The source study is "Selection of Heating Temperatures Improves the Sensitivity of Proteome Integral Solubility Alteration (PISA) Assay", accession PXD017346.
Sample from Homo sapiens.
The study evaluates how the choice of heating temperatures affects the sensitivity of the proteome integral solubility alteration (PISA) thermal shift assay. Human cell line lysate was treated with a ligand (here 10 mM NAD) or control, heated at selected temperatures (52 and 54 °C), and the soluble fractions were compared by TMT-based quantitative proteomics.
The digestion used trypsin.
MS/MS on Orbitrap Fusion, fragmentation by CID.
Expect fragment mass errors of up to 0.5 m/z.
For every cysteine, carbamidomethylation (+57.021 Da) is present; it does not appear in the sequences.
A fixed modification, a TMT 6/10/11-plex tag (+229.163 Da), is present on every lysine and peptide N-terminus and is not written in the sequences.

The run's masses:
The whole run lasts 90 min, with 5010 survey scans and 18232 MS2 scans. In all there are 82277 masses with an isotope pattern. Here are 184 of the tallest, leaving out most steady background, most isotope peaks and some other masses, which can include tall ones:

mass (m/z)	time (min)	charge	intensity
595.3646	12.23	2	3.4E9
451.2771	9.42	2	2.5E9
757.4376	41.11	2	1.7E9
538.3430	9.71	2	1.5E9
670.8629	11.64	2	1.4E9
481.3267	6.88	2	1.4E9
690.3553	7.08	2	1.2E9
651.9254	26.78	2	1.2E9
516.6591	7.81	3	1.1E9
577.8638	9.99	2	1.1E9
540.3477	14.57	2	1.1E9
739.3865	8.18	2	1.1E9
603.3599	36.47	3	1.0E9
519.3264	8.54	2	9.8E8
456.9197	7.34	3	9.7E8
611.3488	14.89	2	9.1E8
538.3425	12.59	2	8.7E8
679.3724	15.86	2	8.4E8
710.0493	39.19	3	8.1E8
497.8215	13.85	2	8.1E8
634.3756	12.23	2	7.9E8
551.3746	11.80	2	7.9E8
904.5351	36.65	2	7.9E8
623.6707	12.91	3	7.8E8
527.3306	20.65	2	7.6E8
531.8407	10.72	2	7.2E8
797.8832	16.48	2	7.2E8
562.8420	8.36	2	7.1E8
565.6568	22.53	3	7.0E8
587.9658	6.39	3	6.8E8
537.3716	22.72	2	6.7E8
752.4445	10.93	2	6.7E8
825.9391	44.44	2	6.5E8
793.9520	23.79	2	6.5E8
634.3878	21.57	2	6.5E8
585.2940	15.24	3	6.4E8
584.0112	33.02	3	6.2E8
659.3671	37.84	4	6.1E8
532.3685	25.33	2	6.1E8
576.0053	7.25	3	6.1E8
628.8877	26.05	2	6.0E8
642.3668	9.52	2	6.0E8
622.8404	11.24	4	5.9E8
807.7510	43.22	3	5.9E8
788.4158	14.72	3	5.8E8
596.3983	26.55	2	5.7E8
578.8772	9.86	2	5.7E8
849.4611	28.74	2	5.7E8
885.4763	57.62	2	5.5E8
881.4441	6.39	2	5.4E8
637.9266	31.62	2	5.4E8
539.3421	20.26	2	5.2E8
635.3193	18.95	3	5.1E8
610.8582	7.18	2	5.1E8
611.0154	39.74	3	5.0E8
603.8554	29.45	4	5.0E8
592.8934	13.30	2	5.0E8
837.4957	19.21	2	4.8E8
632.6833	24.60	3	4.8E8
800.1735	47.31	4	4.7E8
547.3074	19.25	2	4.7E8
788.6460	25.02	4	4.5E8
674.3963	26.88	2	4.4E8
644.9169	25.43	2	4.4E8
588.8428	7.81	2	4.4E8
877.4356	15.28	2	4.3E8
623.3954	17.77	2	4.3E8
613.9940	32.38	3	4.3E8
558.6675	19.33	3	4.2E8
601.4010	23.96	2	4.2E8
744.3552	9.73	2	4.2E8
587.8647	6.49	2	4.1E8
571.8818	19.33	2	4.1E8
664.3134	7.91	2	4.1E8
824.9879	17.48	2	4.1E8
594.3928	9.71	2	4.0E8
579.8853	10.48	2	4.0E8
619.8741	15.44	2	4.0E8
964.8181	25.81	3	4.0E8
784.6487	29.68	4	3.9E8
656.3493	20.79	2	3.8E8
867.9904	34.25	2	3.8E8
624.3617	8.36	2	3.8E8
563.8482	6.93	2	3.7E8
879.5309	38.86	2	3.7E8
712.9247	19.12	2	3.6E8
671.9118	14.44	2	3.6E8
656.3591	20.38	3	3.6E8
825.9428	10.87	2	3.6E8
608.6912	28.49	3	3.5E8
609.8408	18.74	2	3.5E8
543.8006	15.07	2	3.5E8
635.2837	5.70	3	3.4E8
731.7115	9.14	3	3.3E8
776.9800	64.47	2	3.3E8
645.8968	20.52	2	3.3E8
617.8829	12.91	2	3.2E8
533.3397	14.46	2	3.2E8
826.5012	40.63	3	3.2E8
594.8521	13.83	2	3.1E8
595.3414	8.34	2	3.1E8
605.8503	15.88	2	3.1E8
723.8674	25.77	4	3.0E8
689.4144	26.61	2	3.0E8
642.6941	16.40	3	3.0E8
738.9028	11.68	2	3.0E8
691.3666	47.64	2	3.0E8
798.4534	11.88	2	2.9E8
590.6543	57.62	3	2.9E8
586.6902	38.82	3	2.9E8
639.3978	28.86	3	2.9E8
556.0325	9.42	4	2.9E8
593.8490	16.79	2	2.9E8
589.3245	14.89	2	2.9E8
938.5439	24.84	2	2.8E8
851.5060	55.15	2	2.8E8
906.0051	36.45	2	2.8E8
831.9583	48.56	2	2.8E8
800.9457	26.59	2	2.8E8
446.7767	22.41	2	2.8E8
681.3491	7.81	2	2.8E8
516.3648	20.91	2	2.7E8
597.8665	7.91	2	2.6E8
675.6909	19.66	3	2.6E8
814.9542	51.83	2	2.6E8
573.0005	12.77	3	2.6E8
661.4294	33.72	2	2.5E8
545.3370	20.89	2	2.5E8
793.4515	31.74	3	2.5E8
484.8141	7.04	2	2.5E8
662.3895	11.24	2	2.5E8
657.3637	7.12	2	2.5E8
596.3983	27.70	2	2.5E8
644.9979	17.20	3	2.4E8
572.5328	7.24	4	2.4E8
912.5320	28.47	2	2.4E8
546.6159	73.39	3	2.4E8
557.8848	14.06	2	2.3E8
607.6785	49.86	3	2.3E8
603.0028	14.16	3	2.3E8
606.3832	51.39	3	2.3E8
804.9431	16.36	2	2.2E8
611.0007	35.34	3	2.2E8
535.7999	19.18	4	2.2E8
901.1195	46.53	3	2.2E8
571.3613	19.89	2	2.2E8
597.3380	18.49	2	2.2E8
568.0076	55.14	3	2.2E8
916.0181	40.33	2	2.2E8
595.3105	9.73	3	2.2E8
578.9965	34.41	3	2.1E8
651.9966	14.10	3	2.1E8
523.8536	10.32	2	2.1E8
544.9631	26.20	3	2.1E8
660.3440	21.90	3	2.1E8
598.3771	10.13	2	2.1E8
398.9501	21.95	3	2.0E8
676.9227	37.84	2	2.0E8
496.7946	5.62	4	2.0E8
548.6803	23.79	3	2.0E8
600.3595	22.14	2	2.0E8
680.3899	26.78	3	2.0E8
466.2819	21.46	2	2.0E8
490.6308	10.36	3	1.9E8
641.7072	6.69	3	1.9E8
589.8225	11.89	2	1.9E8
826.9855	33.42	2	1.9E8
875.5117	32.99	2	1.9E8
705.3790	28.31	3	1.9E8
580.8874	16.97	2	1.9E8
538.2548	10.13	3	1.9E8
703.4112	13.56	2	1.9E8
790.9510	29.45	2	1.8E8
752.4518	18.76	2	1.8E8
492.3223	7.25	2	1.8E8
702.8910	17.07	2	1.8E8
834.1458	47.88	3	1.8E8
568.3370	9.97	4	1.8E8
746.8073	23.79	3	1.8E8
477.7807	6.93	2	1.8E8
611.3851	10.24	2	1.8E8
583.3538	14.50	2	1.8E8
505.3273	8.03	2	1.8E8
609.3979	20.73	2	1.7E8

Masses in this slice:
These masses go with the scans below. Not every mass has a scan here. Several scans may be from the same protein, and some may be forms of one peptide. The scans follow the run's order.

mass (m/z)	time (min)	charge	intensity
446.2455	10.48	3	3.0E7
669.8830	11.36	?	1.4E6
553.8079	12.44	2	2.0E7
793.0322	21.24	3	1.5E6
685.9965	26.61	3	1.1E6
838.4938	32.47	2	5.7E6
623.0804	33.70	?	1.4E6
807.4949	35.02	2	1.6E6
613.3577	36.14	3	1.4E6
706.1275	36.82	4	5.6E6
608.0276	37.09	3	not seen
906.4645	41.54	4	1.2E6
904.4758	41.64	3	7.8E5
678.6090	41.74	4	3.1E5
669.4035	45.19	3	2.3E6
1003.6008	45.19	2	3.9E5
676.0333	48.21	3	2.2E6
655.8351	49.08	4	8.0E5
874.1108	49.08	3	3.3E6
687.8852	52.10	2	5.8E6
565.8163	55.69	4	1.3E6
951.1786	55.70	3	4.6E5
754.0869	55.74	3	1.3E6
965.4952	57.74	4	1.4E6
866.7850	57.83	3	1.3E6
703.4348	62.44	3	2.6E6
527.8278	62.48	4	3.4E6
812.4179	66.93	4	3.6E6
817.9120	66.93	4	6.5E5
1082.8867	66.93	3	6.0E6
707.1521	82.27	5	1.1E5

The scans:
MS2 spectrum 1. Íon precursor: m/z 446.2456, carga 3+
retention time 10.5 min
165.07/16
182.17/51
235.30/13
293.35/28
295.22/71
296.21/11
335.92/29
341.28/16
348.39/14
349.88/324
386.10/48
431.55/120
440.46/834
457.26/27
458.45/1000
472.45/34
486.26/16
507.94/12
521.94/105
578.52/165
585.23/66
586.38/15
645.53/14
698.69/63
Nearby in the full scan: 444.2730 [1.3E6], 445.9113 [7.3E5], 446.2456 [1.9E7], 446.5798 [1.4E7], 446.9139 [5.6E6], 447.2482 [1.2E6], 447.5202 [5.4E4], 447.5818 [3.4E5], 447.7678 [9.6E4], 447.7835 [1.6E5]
Annotated peaks:
ion	m/z
b(2)	458.45
b(8)(2+)	578.52
y(7)-18(2+)	431.55
b(7)(2+)	521.94
y(2)	295.22
y(1)	182.17
b(8)(3+)	386.10
b(6)(2+)	472.45
y(5)	645.53
Candidate: LDPHNHVLY, probability 0.99
Source protein: Stress-induced-phosphoprotein 1 (STIP1, P31948)

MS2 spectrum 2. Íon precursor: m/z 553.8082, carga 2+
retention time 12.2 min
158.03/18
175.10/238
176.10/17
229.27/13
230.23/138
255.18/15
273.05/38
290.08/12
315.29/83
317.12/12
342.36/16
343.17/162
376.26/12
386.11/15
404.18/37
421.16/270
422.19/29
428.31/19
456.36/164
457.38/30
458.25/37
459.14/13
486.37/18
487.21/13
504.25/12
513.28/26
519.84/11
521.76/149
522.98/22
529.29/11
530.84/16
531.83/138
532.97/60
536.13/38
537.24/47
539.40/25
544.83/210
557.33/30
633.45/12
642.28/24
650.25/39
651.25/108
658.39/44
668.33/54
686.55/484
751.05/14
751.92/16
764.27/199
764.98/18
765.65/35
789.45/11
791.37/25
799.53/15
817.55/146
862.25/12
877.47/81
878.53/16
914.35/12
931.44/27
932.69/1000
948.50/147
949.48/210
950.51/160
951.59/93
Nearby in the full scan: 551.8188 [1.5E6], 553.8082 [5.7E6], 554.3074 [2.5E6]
Annotated peaks:
ion	m/z
b(6)	932.69
b(4)	686.55
y(3)	421.16
y(1)	175.10
precursor-18(2+)	544.83
y(6)	764.27
b(2)	456.36
b(1)	343.17
b(5)	817.55
y(5)	651.25
a(1)	315.29
b(4)-18	668.33
a(4)	658.39
y(2)-17	273.05
y(3)-17	404.18
b(3)	557.33
b(2) M+1	457.38
y(3) M+1	422.19
b(3)-18	539.40
Candidate: LITEMDR, probability 0.99
Source protein: Golgin subfamily B member 1 (GOLGB1, Q14789)

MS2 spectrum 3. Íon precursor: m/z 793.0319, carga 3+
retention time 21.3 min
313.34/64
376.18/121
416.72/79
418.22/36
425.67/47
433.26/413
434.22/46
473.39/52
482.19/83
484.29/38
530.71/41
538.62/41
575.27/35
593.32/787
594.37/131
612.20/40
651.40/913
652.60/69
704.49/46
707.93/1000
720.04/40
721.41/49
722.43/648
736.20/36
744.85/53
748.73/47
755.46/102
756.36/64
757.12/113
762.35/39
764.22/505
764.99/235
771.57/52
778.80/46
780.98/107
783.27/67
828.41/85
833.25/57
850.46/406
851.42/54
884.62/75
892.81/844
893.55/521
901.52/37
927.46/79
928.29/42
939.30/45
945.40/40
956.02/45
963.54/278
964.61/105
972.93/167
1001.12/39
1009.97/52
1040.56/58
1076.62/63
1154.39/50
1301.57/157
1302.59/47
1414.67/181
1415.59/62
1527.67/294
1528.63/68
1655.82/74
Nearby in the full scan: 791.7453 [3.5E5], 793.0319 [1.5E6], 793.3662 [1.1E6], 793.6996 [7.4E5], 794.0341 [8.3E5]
Annotated peaks:
ion	m/z
b(9)(2+)	707.93
b(8)(2+)	651.40
b(12)(2+)	892.81
y(3)	593.32
y(4)	722.43
b(10)(2+)	764.22
y(2)	433.26
y(5)	850.46
b(10)	1527.67
y(6)	963.54
b(9)	1414.67
b(13)(2+)	972.93
b(8)	1301.57
y(3) M+1	594.37
y(1)	376.18
y(6) M+1	964.61
b(10)-18(2+)	755.46
b(11)(2+)	828.41
y(6)(2+)	482.19
b(11)	1655.82
b(10) M+1	1528.63
y(7)	1076.62
b(9) M+1	1415.59
y(5) M+1	851.42
b(7)	1154.39
y(5)(2+)	425.67
b(8) M+1	1302.59
y(2) M+1	434.22
b(5)	939.30
y(10)(2+)	720.04
b(4)-17	762.35
y(3)-18	575.27
Candidate: CNCDCTNFLLQECGK, probability 0.99
Source protein: Mediator of RNA polymerase II transcription subunit 24 (MED24, O75448)

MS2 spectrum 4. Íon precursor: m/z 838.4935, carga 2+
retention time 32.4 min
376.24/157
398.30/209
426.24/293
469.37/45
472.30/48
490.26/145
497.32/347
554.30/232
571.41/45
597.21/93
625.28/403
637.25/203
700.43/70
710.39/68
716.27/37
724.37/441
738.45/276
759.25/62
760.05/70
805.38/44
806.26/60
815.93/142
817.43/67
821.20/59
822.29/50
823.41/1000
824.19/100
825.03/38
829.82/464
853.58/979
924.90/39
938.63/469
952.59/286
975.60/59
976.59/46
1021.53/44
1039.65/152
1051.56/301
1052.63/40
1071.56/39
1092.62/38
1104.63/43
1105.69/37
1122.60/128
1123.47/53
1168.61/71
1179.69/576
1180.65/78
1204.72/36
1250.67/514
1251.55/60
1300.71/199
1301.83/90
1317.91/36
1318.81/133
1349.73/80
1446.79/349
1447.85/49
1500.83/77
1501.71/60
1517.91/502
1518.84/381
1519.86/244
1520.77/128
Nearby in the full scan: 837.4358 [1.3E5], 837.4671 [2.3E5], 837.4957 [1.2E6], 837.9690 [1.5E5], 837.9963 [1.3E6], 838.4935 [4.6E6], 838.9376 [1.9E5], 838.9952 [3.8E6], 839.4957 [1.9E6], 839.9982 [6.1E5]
Annotated peaks:
ion	m/z
y(5)	823.41
b(7)	853.58
y(9)	1179.69
y(10)	1250.67
y(6)	938.63
precursor-18(2+)	829.82
y(4)	724.37
b(5)	625.28
b(3)	497.32
y(7)	1051.56
b(2)	426.24
b(8)	952.59
b(6)	738.45
b(4)	554.30
a(2)	398.30
y(3)	637.25
b(11)	1300.71
y(1)	376.24
b(9)	1039.65
y(2)	490.26
y(8)	1122.60
a(5)	597.21
b(11) M+1	1301.83
y(11)	1349.73
y(9) M+1	1180.65
b(10)-18	1168.61
a(6)	710.39
y(10) M+1	1251.55
y(8) M+1	1123.47
y(2)-18	472.30
a(3)	469.37
b(9)-18	1021.53
y(5)-18	805.38
y(8)-18	1104.63
y(7) M+1	1052.63
y(8)-18 M+1	1105.69
Candidate: PVAGALDVSFNK, probability 0.99
Source protein: COP9 signalosome complex subunit 8 (COPS8, Q99627)

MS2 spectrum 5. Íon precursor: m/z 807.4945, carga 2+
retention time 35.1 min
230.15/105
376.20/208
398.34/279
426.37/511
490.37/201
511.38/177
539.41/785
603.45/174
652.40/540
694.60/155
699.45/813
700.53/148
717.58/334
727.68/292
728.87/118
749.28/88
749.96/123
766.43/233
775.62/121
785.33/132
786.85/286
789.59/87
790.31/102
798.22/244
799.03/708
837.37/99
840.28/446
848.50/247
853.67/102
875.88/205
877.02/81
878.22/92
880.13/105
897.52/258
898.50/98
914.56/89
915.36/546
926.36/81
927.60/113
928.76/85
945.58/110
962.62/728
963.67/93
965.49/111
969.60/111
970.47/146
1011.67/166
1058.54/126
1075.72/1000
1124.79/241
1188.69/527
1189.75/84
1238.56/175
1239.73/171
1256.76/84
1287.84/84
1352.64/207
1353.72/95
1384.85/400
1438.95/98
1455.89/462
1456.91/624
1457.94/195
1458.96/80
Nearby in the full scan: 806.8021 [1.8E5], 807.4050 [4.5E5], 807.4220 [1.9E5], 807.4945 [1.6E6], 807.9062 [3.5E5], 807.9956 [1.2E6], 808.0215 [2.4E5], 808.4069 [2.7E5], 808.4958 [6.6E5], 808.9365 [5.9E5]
Annotated peaks:
ion	m/z
y(7)	1075.72
y(4)-18	699.45
b(3)	539.41
y(6)	962.62
b(4)	652.40
y(8)	1188.69
b(2)	426.37
y(4)	717.58
a(2)	398.34
b(6)	897.52
y(5)	848.50
b(8)	1124.79
b(5)	766.43
y(1)	376.20
y(2)	490.37
a(3)	511.38
b(9)	1238.56
y(3)	603.45
b(9) M+1	1239.73
b(7)	1011.67
y(4)-18 M+1	700.53
y(7)-17	1058.54
y(6)-17	945.58
b(6) M+1	898.50
y(6) M+1	963.67
y(8) M+1	1189.75
y(9)	1287.84
Candidate: PVIINMNLNK, probability 0.99
Source protein: RNA ligase 1 (RLIG1, Q8N999)

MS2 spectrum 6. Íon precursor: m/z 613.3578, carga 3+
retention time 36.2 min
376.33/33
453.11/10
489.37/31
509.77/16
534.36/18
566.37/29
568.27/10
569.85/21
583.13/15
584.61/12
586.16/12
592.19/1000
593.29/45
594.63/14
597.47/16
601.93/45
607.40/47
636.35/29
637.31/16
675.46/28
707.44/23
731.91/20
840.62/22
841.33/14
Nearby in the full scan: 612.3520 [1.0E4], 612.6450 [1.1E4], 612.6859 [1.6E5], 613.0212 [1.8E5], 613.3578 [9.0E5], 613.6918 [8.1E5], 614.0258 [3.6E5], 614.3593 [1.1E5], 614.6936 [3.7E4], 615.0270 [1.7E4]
Annotated peaks:
ion	m/z
precursor-18(3+)	607.40
b(8)(2+)	601.93
y(1)	376.33
y(2)	489.37
b(7)(2+)	566.37
y(3)	636.35
b(9)(2+)	675.46
y(4)	707.44
Candidate: M[Oxidation]NREEILAFIK, probability 0.99
Source protein: Geranylgeranyl transferase type-2 subunit beta (RABGGTB, P53611)

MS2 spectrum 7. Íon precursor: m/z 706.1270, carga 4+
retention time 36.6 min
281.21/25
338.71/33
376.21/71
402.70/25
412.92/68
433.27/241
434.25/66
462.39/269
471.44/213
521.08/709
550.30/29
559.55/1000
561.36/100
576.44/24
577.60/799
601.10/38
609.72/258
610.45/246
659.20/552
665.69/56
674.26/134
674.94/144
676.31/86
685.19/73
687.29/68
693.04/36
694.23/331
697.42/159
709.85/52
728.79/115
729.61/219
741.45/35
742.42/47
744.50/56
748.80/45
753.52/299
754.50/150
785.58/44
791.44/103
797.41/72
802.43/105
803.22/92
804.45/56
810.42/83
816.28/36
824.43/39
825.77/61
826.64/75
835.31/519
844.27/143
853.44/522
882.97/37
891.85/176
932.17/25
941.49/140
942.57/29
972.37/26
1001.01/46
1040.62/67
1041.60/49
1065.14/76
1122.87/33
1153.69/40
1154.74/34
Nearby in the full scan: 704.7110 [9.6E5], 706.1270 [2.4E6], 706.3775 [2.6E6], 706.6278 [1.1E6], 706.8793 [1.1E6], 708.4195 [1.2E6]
Annotated peaks:
ion	m/z
y(8)(2+)	559.55
b(9)(2+)	577.60
b(8)(2+)	521.08
b(10)(2+) or y(4)-17	659.20
b(14)(2+)	853.44
y(13)(2+)	835.31
y(12)(2+)	753.52
y(9)(2+)	609.72
y(2)	433.27
b(7)(2+) or a(3)	471.44
y(14)(2+)	891.85
b(7)	941.49
y(10)(2+)	674.26
b(13)(2+)	802.43
y(3)	561.36
y(4)	676.31
y(1)	376.21
b(8)	1040.62
y(2) M+1	434.25
b(8) M+1	1041.60
b(9)	1153.69
b(6)-18	824.43
b(5)	741.45
b(9) M+1	1154.74
y(4)(2+)	338.71
b(7) M+1	942.57
y(3)(2+)	281.21
y(5)(2+)	402.70
Candidate: APTIETVVLYTGETPSEQDQGK, probability 0.99
Source protein: Large ribosomal subunit protein bL32m (MRPL32, Q9BYC8)

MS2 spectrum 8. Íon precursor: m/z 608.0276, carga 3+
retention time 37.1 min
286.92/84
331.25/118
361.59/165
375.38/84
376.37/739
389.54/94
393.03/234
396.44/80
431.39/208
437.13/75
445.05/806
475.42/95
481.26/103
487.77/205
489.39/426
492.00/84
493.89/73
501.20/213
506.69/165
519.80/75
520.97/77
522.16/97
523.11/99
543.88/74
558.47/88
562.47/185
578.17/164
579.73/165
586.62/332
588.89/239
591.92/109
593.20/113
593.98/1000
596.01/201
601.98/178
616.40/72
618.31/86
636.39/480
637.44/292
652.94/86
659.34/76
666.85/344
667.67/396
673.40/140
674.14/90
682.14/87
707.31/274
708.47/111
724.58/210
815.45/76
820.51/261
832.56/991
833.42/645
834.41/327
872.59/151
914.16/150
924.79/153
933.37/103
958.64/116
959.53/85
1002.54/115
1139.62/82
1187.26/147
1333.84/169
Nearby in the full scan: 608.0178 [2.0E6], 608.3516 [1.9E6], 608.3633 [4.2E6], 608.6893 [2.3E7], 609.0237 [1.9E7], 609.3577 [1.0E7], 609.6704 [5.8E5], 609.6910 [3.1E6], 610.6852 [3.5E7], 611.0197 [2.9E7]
Compared with scan 6, this peptide measures about 15.99 Da lighter. Shared peaks include scan 6's y(1), y(2), y(3) and y(4). Moved by the same mass, divided by the ion's charge: that scan's b(7)(2+) to 558.47, b(8)(2+) to 593.98, b(9)(2+) to 667.67.
Annotated peaks:
ion	m/z
b(8)(2+)	593.98
b(5)(2+)	445.05
y(1)	376.37
y(3)	636.39
y(2)	489.39
b(9)(2+)	667.67
y(4)	707.31
y(5)	820.51
b(9)	1333.84
b(6)	1002.54
y(4) M+1	708.47
b(2)	475.42
b(7)(2+)	558.47
Candidate: MNREEILAFIK, probability 0.99
Source protein: Geranylgeranyl transferase type-2 subunit beta (RABGGTB, P53611)

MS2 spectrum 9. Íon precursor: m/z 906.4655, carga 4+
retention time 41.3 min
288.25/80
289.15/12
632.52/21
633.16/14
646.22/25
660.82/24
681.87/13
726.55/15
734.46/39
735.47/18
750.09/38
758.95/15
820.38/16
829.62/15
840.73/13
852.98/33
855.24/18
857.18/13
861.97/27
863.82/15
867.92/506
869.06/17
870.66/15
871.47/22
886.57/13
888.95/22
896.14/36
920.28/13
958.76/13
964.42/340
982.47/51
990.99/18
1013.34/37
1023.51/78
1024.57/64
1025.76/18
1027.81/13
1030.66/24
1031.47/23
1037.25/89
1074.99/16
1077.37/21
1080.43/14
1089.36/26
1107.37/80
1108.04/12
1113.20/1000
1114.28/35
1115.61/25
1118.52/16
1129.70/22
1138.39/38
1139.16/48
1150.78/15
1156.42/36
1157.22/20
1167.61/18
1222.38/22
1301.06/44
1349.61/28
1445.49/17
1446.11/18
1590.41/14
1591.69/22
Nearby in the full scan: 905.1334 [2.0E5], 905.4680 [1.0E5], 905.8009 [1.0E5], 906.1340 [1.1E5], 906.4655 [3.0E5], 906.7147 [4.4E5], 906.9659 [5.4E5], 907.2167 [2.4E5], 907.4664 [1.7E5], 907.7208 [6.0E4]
Annotated peaks:
ion	m/z
b(21)(3+)	867.92
y(2)	288.25
y(9)	1023.51
y(9) M+1	1024.57
y(6)	734.46
y(6) M+1	735.47
Candidate: ETTRPFSNECLGTTRPVVPIDSSDFALDIR, probability 0.90
Source protein: Peptidyl-glycine alpha-amidating monooxygenase (PAM, P19021)

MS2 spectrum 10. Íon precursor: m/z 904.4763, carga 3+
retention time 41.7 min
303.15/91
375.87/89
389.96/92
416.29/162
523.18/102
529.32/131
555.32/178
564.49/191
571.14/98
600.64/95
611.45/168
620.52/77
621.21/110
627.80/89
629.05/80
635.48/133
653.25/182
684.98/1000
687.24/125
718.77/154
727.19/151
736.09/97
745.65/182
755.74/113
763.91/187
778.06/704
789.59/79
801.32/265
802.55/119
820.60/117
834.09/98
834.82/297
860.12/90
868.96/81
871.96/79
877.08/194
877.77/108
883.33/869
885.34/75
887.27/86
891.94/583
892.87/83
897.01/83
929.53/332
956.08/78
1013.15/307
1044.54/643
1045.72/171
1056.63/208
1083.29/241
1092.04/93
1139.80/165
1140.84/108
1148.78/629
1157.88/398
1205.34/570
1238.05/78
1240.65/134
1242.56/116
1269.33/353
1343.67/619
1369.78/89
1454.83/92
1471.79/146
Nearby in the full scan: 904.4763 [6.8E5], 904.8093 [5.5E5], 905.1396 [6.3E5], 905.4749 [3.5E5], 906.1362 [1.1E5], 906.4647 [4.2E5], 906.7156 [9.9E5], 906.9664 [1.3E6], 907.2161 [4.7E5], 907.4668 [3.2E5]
Annotated peaks:
ion	m/z
b(10)(2+)	684.98
b(11)(2+)	778.06
y(9)	1044.54
b(18)(2+)	1148.78
y(11)	1343.67
b(13)(2+)	891.94
b(19)(2+)	1205.34
y(10)	1157.88
b(20)(2+)	1269.33
y(8)	929.53
b(15)(2+)	1013.15
b(12)(2+)	834.82
y(7)	801.32
b(16)(2+)	1056.63
b(8)(2+)	564.49
y(9) M+1	1045.72
b(18)-18(2+)	1139.80
y(3)	416.29
y(12)	1471.79
b(9)	1240.65
y(4)	529.32
y(6)	687.24
b(9)(2+)	621.21
b(17)(2+)	1092.04
b(5)(2+)	389.96
y(2)	303.15
b(14)(2+)	956.08
Candidate: ILNAHM[Oxidation]DSLQWIDQNSALLQR, probability 0.99
Source protein: Nuclear pore glycoprotein p62 (NUP62, P37198)

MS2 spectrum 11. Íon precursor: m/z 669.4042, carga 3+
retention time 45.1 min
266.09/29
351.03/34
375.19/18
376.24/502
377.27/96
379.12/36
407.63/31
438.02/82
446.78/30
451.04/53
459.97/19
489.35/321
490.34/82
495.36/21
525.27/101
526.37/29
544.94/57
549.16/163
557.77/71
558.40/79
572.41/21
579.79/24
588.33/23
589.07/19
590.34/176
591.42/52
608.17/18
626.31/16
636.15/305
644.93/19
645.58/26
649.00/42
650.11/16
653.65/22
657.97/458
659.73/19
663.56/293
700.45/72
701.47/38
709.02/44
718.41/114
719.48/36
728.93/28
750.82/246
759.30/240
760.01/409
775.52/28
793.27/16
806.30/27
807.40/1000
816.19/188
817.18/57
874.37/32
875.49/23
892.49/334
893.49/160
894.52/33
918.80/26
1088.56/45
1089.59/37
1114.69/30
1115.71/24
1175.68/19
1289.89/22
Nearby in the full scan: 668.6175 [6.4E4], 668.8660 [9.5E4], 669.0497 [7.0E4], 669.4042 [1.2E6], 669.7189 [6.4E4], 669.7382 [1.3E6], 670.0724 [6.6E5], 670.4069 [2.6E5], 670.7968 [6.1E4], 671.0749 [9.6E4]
Annotated peaks:
ion	m/z
y(13)(2+)	807.40
y(1)	376.24
b(6)	892.49
y(2)	489.35
b(10)-18(2+)	636.15
precursor-18(3+)	663.56
b(12)-18(2+) or b(12)-17(2+)	750.82
b(12)(2+)	759.30
b(13)(2+)	816.19
y(3)	590.34
y(8)-18(2+) or y(8)-17(2+)	549.16
b(6) M+1	893.49
y(4)	718.41
y(1) M+1	377.27
y(2) M+1	490.34
y(8)(2+)	557.77
b(8)(2+)	544.94
y(3) M+1	591.42
b(8)	1088.56
b(11)(2+)	709.02
b(8) M+1	1089.59
y(4) M+1	719.48
b(6)-18	874.37
y(8)	1114.69
y(8) M+1	1115.71
b(9)(2+)	588.33
b(6)-18 M+1	875.49
b(7)(2+)	495.36
y(3)-18	572.41
b(9)	1175.68
Candidate: YEIASVPVSLQTLK, probability 0.99
Source protein: WD repeat-containing protein WRAP73 (WRAP73, Q9P2S5)

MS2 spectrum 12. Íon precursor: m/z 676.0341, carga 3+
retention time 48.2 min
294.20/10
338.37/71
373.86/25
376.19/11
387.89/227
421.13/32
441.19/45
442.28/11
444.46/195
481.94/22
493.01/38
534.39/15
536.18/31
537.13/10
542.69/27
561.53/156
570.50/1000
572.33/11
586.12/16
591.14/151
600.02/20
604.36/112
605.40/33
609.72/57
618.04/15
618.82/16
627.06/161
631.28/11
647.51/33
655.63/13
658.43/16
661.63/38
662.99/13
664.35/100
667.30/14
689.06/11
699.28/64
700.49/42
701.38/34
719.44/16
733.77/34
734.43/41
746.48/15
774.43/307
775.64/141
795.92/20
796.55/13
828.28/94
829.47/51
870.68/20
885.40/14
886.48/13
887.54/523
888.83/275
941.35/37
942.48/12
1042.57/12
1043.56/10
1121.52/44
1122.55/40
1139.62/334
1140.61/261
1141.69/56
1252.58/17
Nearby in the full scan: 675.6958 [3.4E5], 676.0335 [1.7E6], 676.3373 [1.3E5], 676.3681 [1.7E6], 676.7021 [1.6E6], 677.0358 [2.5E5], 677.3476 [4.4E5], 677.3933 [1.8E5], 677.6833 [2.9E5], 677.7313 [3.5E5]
Annotated peaks:
ion	m/z
y(9)(2+)	570.50
b(6)	887.54
y(9)	1139.62
b(5)	774.43
y(9) M+1	1140.61
b(5)(2+)	387.89
b(6)(2+)	444.46
y(10)(2+)	627.06
y(9)-18(2+)	561.53
b(9)-18(2+)	591.14
b(3)	604.36
b(10)(2+)	664.35
y(6)	828.28
y(5)	699.28
y(6) M+1	829.47
y(9)-18	1121.52
b(7)(2+)	493.01
y(7)	941.35
b(3) M+1	605.40
y(3)	421.13
y(4)	536.18
y(10)	1252.58
y(7) M+1	942.48
y(4) M+1	537.13
Candidate: FVQAVIPTIEYDYT[Dehydrated]R, probability 0.60 / FVQAVIPT[Dehydrated]IEYDYTR, probability 0.15 / FVQAVIPTIEYD[Dehydrated]YTR, probability 0.15
The doubt is over which residue is modified.
Source protein: Ubiquitin-like-conjugating enzyme ATG3 (ATG3, Q9NT62)

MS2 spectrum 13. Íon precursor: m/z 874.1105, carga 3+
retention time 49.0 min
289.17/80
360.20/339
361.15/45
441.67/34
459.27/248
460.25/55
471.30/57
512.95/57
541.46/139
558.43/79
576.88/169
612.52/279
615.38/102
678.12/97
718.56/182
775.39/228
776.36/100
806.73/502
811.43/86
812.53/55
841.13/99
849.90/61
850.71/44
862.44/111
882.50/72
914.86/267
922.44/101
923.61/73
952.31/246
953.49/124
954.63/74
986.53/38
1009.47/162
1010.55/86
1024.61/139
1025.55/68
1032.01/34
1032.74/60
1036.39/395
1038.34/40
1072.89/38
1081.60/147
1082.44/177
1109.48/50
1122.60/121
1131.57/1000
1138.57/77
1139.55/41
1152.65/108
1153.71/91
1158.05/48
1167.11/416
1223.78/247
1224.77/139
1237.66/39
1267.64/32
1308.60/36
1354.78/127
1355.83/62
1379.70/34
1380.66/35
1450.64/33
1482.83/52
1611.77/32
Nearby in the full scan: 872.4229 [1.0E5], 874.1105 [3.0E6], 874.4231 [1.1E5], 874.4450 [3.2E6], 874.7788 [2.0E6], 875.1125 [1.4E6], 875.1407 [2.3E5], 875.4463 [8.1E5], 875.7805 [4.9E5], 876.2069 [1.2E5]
Annotated peaks:
ion	m/z
b(16)(2+)	806.73
y(3)	360.20
b(13)(2+)	612.52
y(4)	459.27
b(13) or b(24)(2+)	1223.78
b(19)(2+)	952.31
y(7)	775.39
y(6)	718.56
b(12)(2+)	576.88
y(9)	1009.47
b(11)	1081.60
b(10)	1024.61
b(11)(2+) or y(5)-17	541.46
b(14)	1354.78
b(12)	1152.65
b(5)	615.38
y(8)	922.44
y(7) M+1	776.36
b(17)-18(2+)	841.13
b(14)(2+)	678.12
b(12) M+1	1153.71
y(9) M+1	1010.55
b(7)	811.43
y(2)	289.17
y(5)	558.43
y(10)	1138.57
b(8)	882.50
b(10) M+1	1025.55
b(14) M+1	1355.83
b(17)(2+)	849.90
b(3)	471.30
b(7) M+1	812.53
y(4) M+1	460.25
b(15)	1482.83
y(3) M+1	361.15
y(10) M+1	1139.55
y(12)-17	1380.66
b(20)(2+)	1032.01
y(12)-18	1379.70
y(13)-18	1450.64
b(16)	1611.77
Candidate: GALGSPVAAAGAAMQESFGCVVANR, probability 0.99
Source protein: Intracellular hyaluronan-binding protein 4 (HABP4, Q5JVS0)

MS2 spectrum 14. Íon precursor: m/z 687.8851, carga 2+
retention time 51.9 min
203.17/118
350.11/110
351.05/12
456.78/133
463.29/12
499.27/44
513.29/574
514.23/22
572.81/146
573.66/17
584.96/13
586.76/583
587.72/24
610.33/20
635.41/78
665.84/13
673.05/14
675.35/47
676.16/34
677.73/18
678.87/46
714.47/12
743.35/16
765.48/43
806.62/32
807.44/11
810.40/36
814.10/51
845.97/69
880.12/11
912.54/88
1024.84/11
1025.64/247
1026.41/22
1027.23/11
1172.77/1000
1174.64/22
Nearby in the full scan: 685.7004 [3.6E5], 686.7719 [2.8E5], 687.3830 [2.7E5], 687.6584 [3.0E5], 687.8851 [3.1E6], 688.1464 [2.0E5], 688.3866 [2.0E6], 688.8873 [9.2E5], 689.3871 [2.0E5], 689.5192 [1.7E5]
Annotated peaks:
ion	m/z
b(8)	1172.77
b(8)(2+)	586.76
b(7)(2+)	513.29
b(7)	1025.64
b(6)(2+)	456.78
y(2)	203.17
y(3)	350.11
b(6)	912.54
precursor-18(2+)	678.87
b(5)	765.48
y(4)	463.29
y(3) M+1	351.05
Candidate: HGDLLFLFPS, probability 0.99
Source protein: Nuclear protein localization protein 4 homolog (NPLOC4, Q8TAT6)

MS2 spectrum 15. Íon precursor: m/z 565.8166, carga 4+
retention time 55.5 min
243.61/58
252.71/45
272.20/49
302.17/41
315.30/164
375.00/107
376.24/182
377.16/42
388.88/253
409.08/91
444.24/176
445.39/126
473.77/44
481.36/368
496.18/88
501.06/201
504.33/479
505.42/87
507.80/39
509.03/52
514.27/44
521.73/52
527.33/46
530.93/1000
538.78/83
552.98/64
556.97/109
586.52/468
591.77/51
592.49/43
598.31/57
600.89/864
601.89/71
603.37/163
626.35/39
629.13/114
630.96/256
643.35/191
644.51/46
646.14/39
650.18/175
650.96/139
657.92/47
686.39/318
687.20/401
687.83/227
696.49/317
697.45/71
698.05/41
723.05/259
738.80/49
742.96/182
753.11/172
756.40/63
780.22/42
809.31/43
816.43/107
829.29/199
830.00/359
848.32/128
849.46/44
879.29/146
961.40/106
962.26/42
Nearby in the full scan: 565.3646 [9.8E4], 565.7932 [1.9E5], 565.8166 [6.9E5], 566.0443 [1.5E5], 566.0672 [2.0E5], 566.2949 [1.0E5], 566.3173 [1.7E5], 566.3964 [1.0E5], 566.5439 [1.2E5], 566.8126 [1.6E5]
Annotated peaks:
ion	m/z
b(8)(2+)	530.93
y(9)(2+)	600.89
y(2)	504.33
b(11)(2+)	687.20
b(7)(2+)	481.36
b(12)(2+)	723.05
b(10)(2+)	630.96
y(7)(2+)	501.06
b(14)(2+)	829.29
y(1)	376.24
y(6)(2+)	444.24
y(10)(2+)	650.18
y(3)	603.37
b(15)(2+)	879.29
b(6)	848.32
y(5)	816.43
b(7)	961.40
y(5)(2+)	409.08
y(2) M+1	505.42
y(2)(2+)	252.71
b(6) M+1	849.46
y(1) M+1	377.16
b(7) M+1	962.26
y(3)(2+)	302.17
Candidate: AESESDLVAEIANVVQK, probability 0.99
Source protein: Peptidyl-glycine alpha-amidating monooxygenase (PAM, P19021)

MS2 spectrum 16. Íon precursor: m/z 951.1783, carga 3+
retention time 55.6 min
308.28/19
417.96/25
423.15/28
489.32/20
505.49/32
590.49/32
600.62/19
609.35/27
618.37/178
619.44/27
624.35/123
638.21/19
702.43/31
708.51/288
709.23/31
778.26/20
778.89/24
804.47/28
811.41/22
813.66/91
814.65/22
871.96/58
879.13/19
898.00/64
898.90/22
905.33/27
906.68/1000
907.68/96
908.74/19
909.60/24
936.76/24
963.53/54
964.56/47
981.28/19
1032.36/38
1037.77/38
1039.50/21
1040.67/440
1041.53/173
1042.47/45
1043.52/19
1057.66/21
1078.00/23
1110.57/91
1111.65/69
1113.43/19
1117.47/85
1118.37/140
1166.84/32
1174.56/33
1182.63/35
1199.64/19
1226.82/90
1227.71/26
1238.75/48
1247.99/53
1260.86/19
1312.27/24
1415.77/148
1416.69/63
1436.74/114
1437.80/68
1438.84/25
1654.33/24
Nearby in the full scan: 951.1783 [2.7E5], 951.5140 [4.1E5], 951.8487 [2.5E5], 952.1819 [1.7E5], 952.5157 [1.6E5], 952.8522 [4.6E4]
Annotated peaks:
ion	m/z
y(13)(2+) or y(5)	906.68
b(8)	1040.67
y(10)(2+)	708.51
y(3) or b(4)	618.37
b(8) M+1	1041.53
y(10)	1415.77
y(8)(2+)	624.35
b(11)	1436.74
y(7)	1110.57
y(12)(2+)	813.66
b(9)	1226.82
y(17)(2+) or b(18)(2+)	1117.47
y(7) M+1	1111.65
b(11) M+1	1437.80
y(10) M+1	1416.69
y(6)	963.53
b(20)(2+)	1238.75
b(17)(2+)	1037.77
b(3)	505.49
a(4)	590.49
y(12)-18(2+)	804.47
b(9) M+1	1227.71
Candidate: TSSLPPLDWPLPAHFGQCELK, probability 0.99
Source protein: Nuclear factor of activated T-cells, cytoplasmic 3 (NFATC3, Q12968)

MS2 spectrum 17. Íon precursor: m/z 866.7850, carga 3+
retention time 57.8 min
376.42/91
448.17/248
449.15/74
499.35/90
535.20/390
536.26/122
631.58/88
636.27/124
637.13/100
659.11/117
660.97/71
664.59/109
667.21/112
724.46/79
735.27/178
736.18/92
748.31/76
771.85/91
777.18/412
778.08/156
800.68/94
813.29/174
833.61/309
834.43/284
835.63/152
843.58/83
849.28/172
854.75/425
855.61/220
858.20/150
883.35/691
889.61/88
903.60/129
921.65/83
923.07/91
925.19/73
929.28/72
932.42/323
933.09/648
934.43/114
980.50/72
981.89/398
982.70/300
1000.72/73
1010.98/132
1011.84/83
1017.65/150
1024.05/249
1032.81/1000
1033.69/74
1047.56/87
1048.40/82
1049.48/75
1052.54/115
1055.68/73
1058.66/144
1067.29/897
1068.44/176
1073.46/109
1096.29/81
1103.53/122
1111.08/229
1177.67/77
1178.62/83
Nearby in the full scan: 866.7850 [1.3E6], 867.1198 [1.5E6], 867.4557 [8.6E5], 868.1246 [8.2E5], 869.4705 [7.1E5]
Annotated peaks:
ion	m/z
b(17)(2+)	1032.81
b(18)-18(2+)	1067.29
b(14)(2+)	883.35
b(12)(2+)	777.18
b(16)(2+)	981.89
y(5)	535.20
b(15)(2+)	932.42
b(13)(2+)	833.61
y(8)	834.43
y(4)	448.17
y(7)	735.27
y(8) M+1	835.63
y(19)(2+)	1017.65
y(6)	636.27
y(5) M+1	536.26
y(11)	1103.53
y(7) M+1	736.18
b(11)(2+)	748.31
y(4) M+1	449.15
Candidate: TAYEWVNPAAYGLVVVTSSEGR, probability 0.90
Source protein: E3 ubiquitin-protein ligase HECTD1 (HECTD1, Q9ULT8)

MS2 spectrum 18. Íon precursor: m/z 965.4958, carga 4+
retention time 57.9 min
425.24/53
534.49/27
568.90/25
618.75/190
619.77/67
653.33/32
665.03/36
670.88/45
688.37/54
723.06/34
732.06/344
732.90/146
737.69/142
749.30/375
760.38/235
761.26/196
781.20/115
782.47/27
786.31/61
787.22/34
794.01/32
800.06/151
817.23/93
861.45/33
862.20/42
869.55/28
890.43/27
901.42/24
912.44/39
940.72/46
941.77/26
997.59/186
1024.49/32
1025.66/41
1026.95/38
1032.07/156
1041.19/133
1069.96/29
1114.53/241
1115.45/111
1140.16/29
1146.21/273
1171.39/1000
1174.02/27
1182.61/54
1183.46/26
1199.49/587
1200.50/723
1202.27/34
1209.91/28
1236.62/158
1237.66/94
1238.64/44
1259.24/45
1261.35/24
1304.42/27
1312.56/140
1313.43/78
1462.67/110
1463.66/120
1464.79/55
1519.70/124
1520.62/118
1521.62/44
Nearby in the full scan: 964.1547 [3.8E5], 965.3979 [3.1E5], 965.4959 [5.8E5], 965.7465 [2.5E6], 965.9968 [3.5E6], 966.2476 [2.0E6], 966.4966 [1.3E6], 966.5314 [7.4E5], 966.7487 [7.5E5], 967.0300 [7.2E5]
Annotated peaks:
ion	m/z
b(21)(2+)	1199.49
b(12)(2+)	749.30
y(12)(2+)	732.06
b(19)(2+)	1114.53
y(13)(2+)	760.38
y(10)(2+)	618.75
y(10)	1236.62
b(23)(2+)	1312.56
y(13)	1519.70
y(12) M+1	1463.66
y(13) M+1	1520.62
y(12)	1462.67
y(10) M+1	1237.66
y(14)(2+)	817.23
b(5)	786.31
y(3)	425.24
b(16)(2+)	940.72
b(5) M+1	787.22
b(14)(2+)	861.45
y(5)	653.33
y(6)	782.47
y(15)(2+)	890.43
Candidate: AQDEIPALSVSRPQTGLSFLGPEPEDLEDLYSR, probability 0.90
Source protein: 26S proteasome regulatory subunit 6B (PSMC4, P43686)

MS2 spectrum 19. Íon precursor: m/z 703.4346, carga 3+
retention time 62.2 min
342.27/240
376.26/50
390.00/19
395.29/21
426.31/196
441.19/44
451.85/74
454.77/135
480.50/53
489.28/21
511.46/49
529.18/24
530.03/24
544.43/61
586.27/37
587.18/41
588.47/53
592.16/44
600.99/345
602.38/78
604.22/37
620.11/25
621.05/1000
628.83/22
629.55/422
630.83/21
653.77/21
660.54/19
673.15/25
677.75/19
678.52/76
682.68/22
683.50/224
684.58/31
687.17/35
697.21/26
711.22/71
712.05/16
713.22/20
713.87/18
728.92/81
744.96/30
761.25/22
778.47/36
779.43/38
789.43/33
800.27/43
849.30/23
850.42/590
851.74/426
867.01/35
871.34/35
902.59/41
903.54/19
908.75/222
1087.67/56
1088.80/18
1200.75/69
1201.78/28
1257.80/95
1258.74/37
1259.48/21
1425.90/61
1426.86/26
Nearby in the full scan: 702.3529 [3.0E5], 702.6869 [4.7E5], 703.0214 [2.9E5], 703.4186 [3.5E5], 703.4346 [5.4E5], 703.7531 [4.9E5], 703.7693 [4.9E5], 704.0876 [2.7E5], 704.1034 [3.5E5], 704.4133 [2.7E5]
Annotated peaks:
ion	m/z
y(6)	851.74
b(10)(2+)	629.55
b(9)(2+)	600.99
y(4)(2+)	342.27
y(4)	683.50
y(7)	908.75
y(6)(2+)	426.31
y(7)(2+)	454.77
b(10)	1257.80
b(9)	1200.75
b(8)(2+)	544.43
b(12)	1425.90
b(8)	1087.67
y(1)	376.26
y(8)(2+)	511.46
b(6)	902.59
b(10) M+1	1258.74
b(15)(2+)	867.01
b(5)	789.43
y(4) M+1	684.58
b(9) M+1	1201.78
b(12) M+1	1426.86
b(6) M+1	903.54
b(8) M+1	1088.80
Candidate: LFVEALGQIGPAPPLK, probability 0.99
Source protein: Multifunctional protein CAD (CAD, P27708)

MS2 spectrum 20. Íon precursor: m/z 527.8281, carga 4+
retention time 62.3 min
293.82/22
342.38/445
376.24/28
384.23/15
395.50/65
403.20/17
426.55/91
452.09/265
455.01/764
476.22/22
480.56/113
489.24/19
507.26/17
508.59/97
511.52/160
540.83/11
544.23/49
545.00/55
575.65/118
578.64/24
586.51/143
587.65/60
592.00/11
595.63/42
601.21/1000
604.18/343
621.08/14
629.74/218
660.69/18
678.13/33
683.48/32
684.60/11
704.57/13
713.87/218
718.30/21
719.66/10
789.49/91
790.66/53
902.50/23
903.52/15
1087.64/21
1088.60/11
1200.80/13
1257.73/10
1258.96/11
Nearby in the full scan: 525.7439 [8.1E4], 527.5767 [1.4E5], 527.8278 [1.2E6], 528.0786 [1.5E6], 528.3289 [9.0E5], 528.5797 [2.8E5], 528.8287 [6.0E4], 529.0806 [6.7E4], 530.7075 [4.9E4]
The same neutral mass as scan 19, at another charge and at about the same time. Shared peaks include scan 19's b(10), b(10)(2+), y(1), y(4), y(4)(2+), y(6)(2+), y(7)(2+) and y(8)(2+).
Annotated peaks:
ion	m/z
b(9)(2+)	601.21
y(7)(2+)	455.01
y(4)(2+)	342.38
y(10)(2+)	604.18
b(6)(2+)	452.09
b(10)(2+)	629.74
b(12)(2+)	713.87
y(8)(2+)	511.52
y(3)	586.51
y(9)(2+)	575.65
b(7)(2+)	480.56
y(6)(2+)	426.55
b(5)	789.49
y(3) M+1	587.65
b(5) M+1	790.66
b(8)(2+)	544.23
b(11)(2+)	678.13
y(4)	683.48
y(1)	376.24
b(6)	902.50
y(3)(2+)	293.82
b(4)	718.30
b(8)	1087.64
b(6) M+1	903.52
b(9)	1200.80
b(8) M+1	1088.60
y(4) M+1	684.60
b(10)	1257.73
Candidate: LFVEALGQIGPAPPLK, probability 0.99
Source protein: Multifunctional protein CAD (CAD, P27708)

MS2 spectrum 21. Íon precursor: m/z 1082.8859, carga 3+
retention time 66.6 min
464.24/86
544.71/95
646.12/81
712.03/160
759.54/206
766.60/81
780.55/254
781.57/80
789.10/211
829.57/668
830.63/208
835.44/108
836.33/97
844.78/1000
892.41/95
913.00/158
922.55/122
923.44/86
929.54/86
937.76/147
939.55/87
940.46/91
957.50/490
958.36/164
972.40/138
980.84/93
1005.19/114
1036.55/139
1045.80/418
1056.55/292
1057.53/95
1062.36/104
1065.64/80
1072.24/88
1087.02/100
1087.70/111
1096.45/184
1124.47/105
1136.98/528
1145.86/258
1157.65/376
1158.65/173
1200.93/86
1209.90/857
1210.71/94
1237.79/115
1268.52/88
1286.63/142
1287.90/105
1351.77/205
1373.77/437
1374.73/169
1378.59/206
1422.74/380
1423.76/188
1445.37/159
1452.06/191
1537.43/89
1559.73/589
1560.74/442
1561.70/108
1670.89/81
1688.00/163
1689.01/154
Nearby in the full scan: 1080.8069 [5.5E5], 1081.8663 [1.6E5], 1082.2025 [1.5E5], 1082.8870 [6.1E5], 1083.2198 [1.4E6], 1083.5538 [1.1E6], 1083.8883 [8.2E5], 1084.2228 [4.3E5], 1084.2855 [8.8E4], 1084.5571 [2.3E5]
Annotated peaks:
ion	m/z
b(13)(2+) or y(14)(2+)	844.78
b(19)(2+)	1209.90
y(7)	829.57
y(13) or b(12)	1559.73
y(8)	957.50
y(12)	1373.77
b(16)(2+)	1045.80
b(11)	1422.74
y(10)	1157.65
y(9)	1056.55
b(18)(2+)	1145.86
y(13)(2+) or b(12)(2+)	780.55
y(7) M+1	830.63
b(5)	759.54
y(24)(2+)	1378.59
b(10)	1351.77
y(25)(2+)	1452.06
b(11) M+1	1423.76
b(17)(2+) or a(8)	1096.45
y(10) M+1	1158.65
y(12) M+1	1374.73
y(8) M+1	958.36
b(13) or y(14)	1688.00
y(15)(2+)	913.00
b(14)(2+)	937.76
y(11)	1286.63
b(16)-18(2+)	1036.55
b(6)	922.55
b(9)	1237.79
b(13)-18(2+) or y(14)-18(2+)	835.44
b(8)	1124.47
y(18)(2+)	1062.36
b(17)-18(2+)	1087.02
y(9) M+1	1057.53
y(8)-18 or y(16)-18(2+)	939.55
a(2)	464.24
b(6) M+1	923.44
Candidate: DFPGIYTTINAHQWSETVQPIMEALR, probability 0.99
Source protein: COP9 signalosome complex subunit 8 (COPS8, Q99627)

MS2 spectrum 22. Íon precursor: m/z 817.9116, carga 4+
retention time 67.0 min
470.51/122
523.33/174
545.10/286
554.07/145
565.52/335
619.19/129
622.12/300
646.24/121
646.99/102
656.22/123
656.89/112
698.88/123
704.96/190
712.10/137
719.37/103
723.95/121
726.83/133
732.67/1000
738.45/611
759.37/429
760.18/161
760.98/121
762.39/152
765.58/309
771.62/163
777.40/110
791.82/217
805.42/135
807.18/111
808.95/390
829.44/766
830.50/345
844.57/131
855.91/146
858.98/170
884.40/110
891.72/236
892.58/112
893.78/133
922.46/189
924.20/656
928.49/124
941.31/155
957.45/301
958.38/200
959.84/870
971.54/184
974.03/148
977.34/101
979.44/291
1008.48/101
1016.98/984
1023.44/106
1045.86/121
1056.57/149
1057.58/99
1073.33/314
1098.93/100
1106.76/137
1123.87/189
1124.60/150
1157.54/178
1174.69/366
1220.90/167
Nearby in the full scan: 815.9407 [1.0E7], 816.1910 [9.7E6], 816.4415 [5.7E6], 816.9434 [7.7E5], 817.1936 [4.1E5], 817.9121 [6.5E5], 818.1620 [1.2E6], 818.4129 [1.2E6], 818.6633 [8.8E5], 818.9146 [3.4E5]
Compared with scan 21, this peptide measures about 21.98 Da heavier. The peaks in common include scan 21's b(5), b(6), b(8), y(7), y(8), y(9) and y(10). Moved by the same mass, divided by the ion's charge: scan 21's y(15)(2+) to 924.20, y(18)(2+) to 1073.33.
Annotated peaks:
ion	m/z
y(17)(2+)	1016.98
y(16)(2+)	959.84
y(7)	829.44
y(15)(2+)	924.20
b(5)	759.37
y(7) M+1	830.50
y(18)(2+)	1073.33
y(8)	957.45
y(13)(2+)	791.82
y(8) M+1	958.38
b(6)	922.46
y(10)	1157.54
b(5) M+1	760.18
b(8)	1124.60
y(9)	1056.57
y(14)(2+)	855.91
b(13)(2+)	844.57
y(5)	619.19
b(4)	646.24
b(7)	1023.44
y(9) M+1	1057.58
Candidate: DFPGIYTTINAHQWSETVQPIMEALR with a sodium ion in place of a proton (+21.982 Da) (unlocalised), probability 0.90
Source protein: COP9 signalosome complex subunit 8 (COPS8, Q99627)

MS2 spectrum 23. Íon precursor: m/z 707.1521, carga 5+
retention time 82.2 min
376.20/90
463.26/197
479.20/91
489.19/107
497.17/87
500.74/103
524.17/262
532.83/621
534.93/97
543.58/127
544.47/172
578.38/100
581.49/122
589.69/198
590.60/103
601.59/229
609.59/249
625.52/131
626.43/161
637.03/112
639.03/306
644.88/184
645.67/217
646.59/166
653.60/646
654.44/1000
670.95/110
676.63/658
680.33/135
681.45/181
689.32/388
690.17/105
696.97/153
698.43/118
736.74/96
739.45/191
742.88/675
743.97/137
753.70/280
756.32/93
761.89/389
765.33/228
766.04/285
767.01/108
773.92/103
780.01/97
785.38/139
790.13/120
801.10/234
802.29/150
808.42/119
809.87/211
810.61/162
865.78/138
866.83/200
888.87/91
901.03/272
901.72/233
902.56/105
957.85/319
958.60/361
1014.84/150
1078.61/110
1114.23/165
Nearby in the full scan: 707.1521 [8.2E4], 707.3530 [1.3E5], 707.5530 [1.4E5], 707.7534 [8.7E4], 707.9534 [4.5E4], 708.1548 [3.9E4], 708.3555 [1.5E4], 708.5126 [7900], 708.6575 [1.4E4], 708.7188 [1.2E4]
Annotated peaks:
ion	m/z
y(7)(2+)	532.83
y(11)(2+) or y(4)-17	689.32
b(16)(2+)	957.85
b(15)(2+)	901.03
b(9)(2+)	609.59
y(14)(2+)	866.83
y(2)	463.26
b(5)	739.45
b(14)(2+)	865.78
y(9)(2+)	625.52
y(3)	578.38
y(1)	376.20
Candidate: HSADVMSEMAQIAEALLQAGANPNM[Oxidation]QDSK, probability 0.99
Source protein: Rabankyrin-5 (ANKFY1, Q9P2R3)

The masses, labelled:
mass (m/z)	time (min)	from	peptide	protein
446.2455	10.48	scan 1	LDPHNHVLY	STIP1
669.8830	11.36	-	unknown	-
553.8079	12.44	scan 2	LITEMDR	GOLGB1
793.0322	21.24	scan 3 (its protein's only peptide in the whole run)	CNCDCTNFLLQECGK	MED24 (rests on one peptide)
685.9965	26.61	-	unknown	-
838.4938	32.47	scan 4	PVAGALDVSFNK	COPS8
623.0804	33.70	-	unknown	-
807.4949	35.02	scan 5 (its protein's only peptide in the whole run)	PVIINMNLNK	RLIG1 (rests on one peptide)
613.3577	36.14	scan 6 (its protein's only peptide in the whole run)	M[Oxidation]NREEILAFIK	RABGGTB (rests on one peptide)
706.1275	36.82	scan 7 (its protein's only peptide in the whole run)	APTIETVVLYTGETPSEQDQGK	MRPL32 (rests on one peptide)
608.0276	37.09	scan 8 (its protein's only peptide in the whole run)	MNREEILAFIK	RABGGTB (rests on one peptide)
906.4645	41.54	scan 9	ETTRPFSNECLGTTRPVVPIDSSDFALDIR	PAM
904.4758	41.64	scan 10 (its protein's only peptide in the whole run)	ILNAHM[Oxidation]DSLQWIDQNSALLQR	NUP62 (rests on one peptide)
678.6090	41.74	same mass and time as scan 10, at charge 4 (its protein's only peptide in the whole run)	ILNAHM[Oxidation]DSLQWIDQNSALLQR	NUP62 (rests on one peptide)
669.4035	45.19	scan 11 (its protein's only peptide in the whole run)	YEIASVPVSLQTLK	WRAP73 (rests on one peptide)
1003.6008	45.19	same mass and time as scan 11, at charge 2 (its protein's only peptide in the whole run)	YEIASVPVSLQTLK	WRAP73 (rests on one peptide)
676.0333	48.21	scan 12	FVQAVIPTIEYDYT[Dehydrated]R (site uncertain)	ATG3
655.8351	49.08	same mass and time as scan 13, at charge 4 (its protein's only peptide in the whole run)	GALGSPVAAAGAAMQESFGCVVANR	HABP4 (rests on one peptide)
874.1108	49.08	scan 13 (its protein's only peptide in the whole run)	GALGSPVAAAGAAMQESFGCVVANR	HABP4 (rests on one peptide)
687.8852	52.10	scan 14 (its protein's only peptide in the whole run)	HGDLLFLFPS	NPLOC4 (rests on one peptide)
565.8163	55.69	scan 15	AESESDLVAEIANVVQK	PAM
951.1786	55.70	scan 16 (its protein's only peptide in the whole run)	TSSLPPLDWPLPAHFGQCELK	NFATC3 (rests on one peptide)
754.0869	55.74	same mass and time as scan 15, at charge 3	AESESDLVAEIANVVQK	PAM
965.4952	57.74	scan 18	AQDEIPALSVSRPQTGLSFLGPEPEDLEDLYSR	PSMC4
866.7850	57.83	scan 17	TAYEWVNPAAYGLVVVTSSEGR	HECTD1
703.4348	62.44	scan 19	LFVEALGQIGPAPPLK	CAD
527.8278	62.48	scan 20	LFVEALGQIGPAPPLK	CAD
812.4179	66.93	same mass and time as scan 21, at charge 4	DFPGIYTTINAHQWSETVQPIMEALR	COPS8
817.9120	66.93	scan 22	DFPGIYTTINAHQWSETVQPIMEALR with a sodium ion in place of a proton (+21.982 Da); the site is not settled	COPS8
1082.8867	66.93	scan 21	DFPGIYTTINAHQWSETVQPIMEALR	COPS8
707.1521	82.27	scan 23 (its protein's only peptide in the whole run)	HSADVMSEMAQIAEALLQAGANPNM[Oxidation]QDSK	ANKFY1 (rests on one peptide)

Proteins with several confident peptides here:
- Scans 4, 21 and 22: 2 peptides of COP9 signalosome complex subunit 8 (COPS8, Q99627). These scans cover residues 85-110 and 167-178 of its 209 residues.
- Scans 9 and 15: 2 peptides of Peptidyl-glycine alpha-amidating monooxygenase (PAM, P19021). These scans cover residues 33-62 and 416-432 of its 973 residues.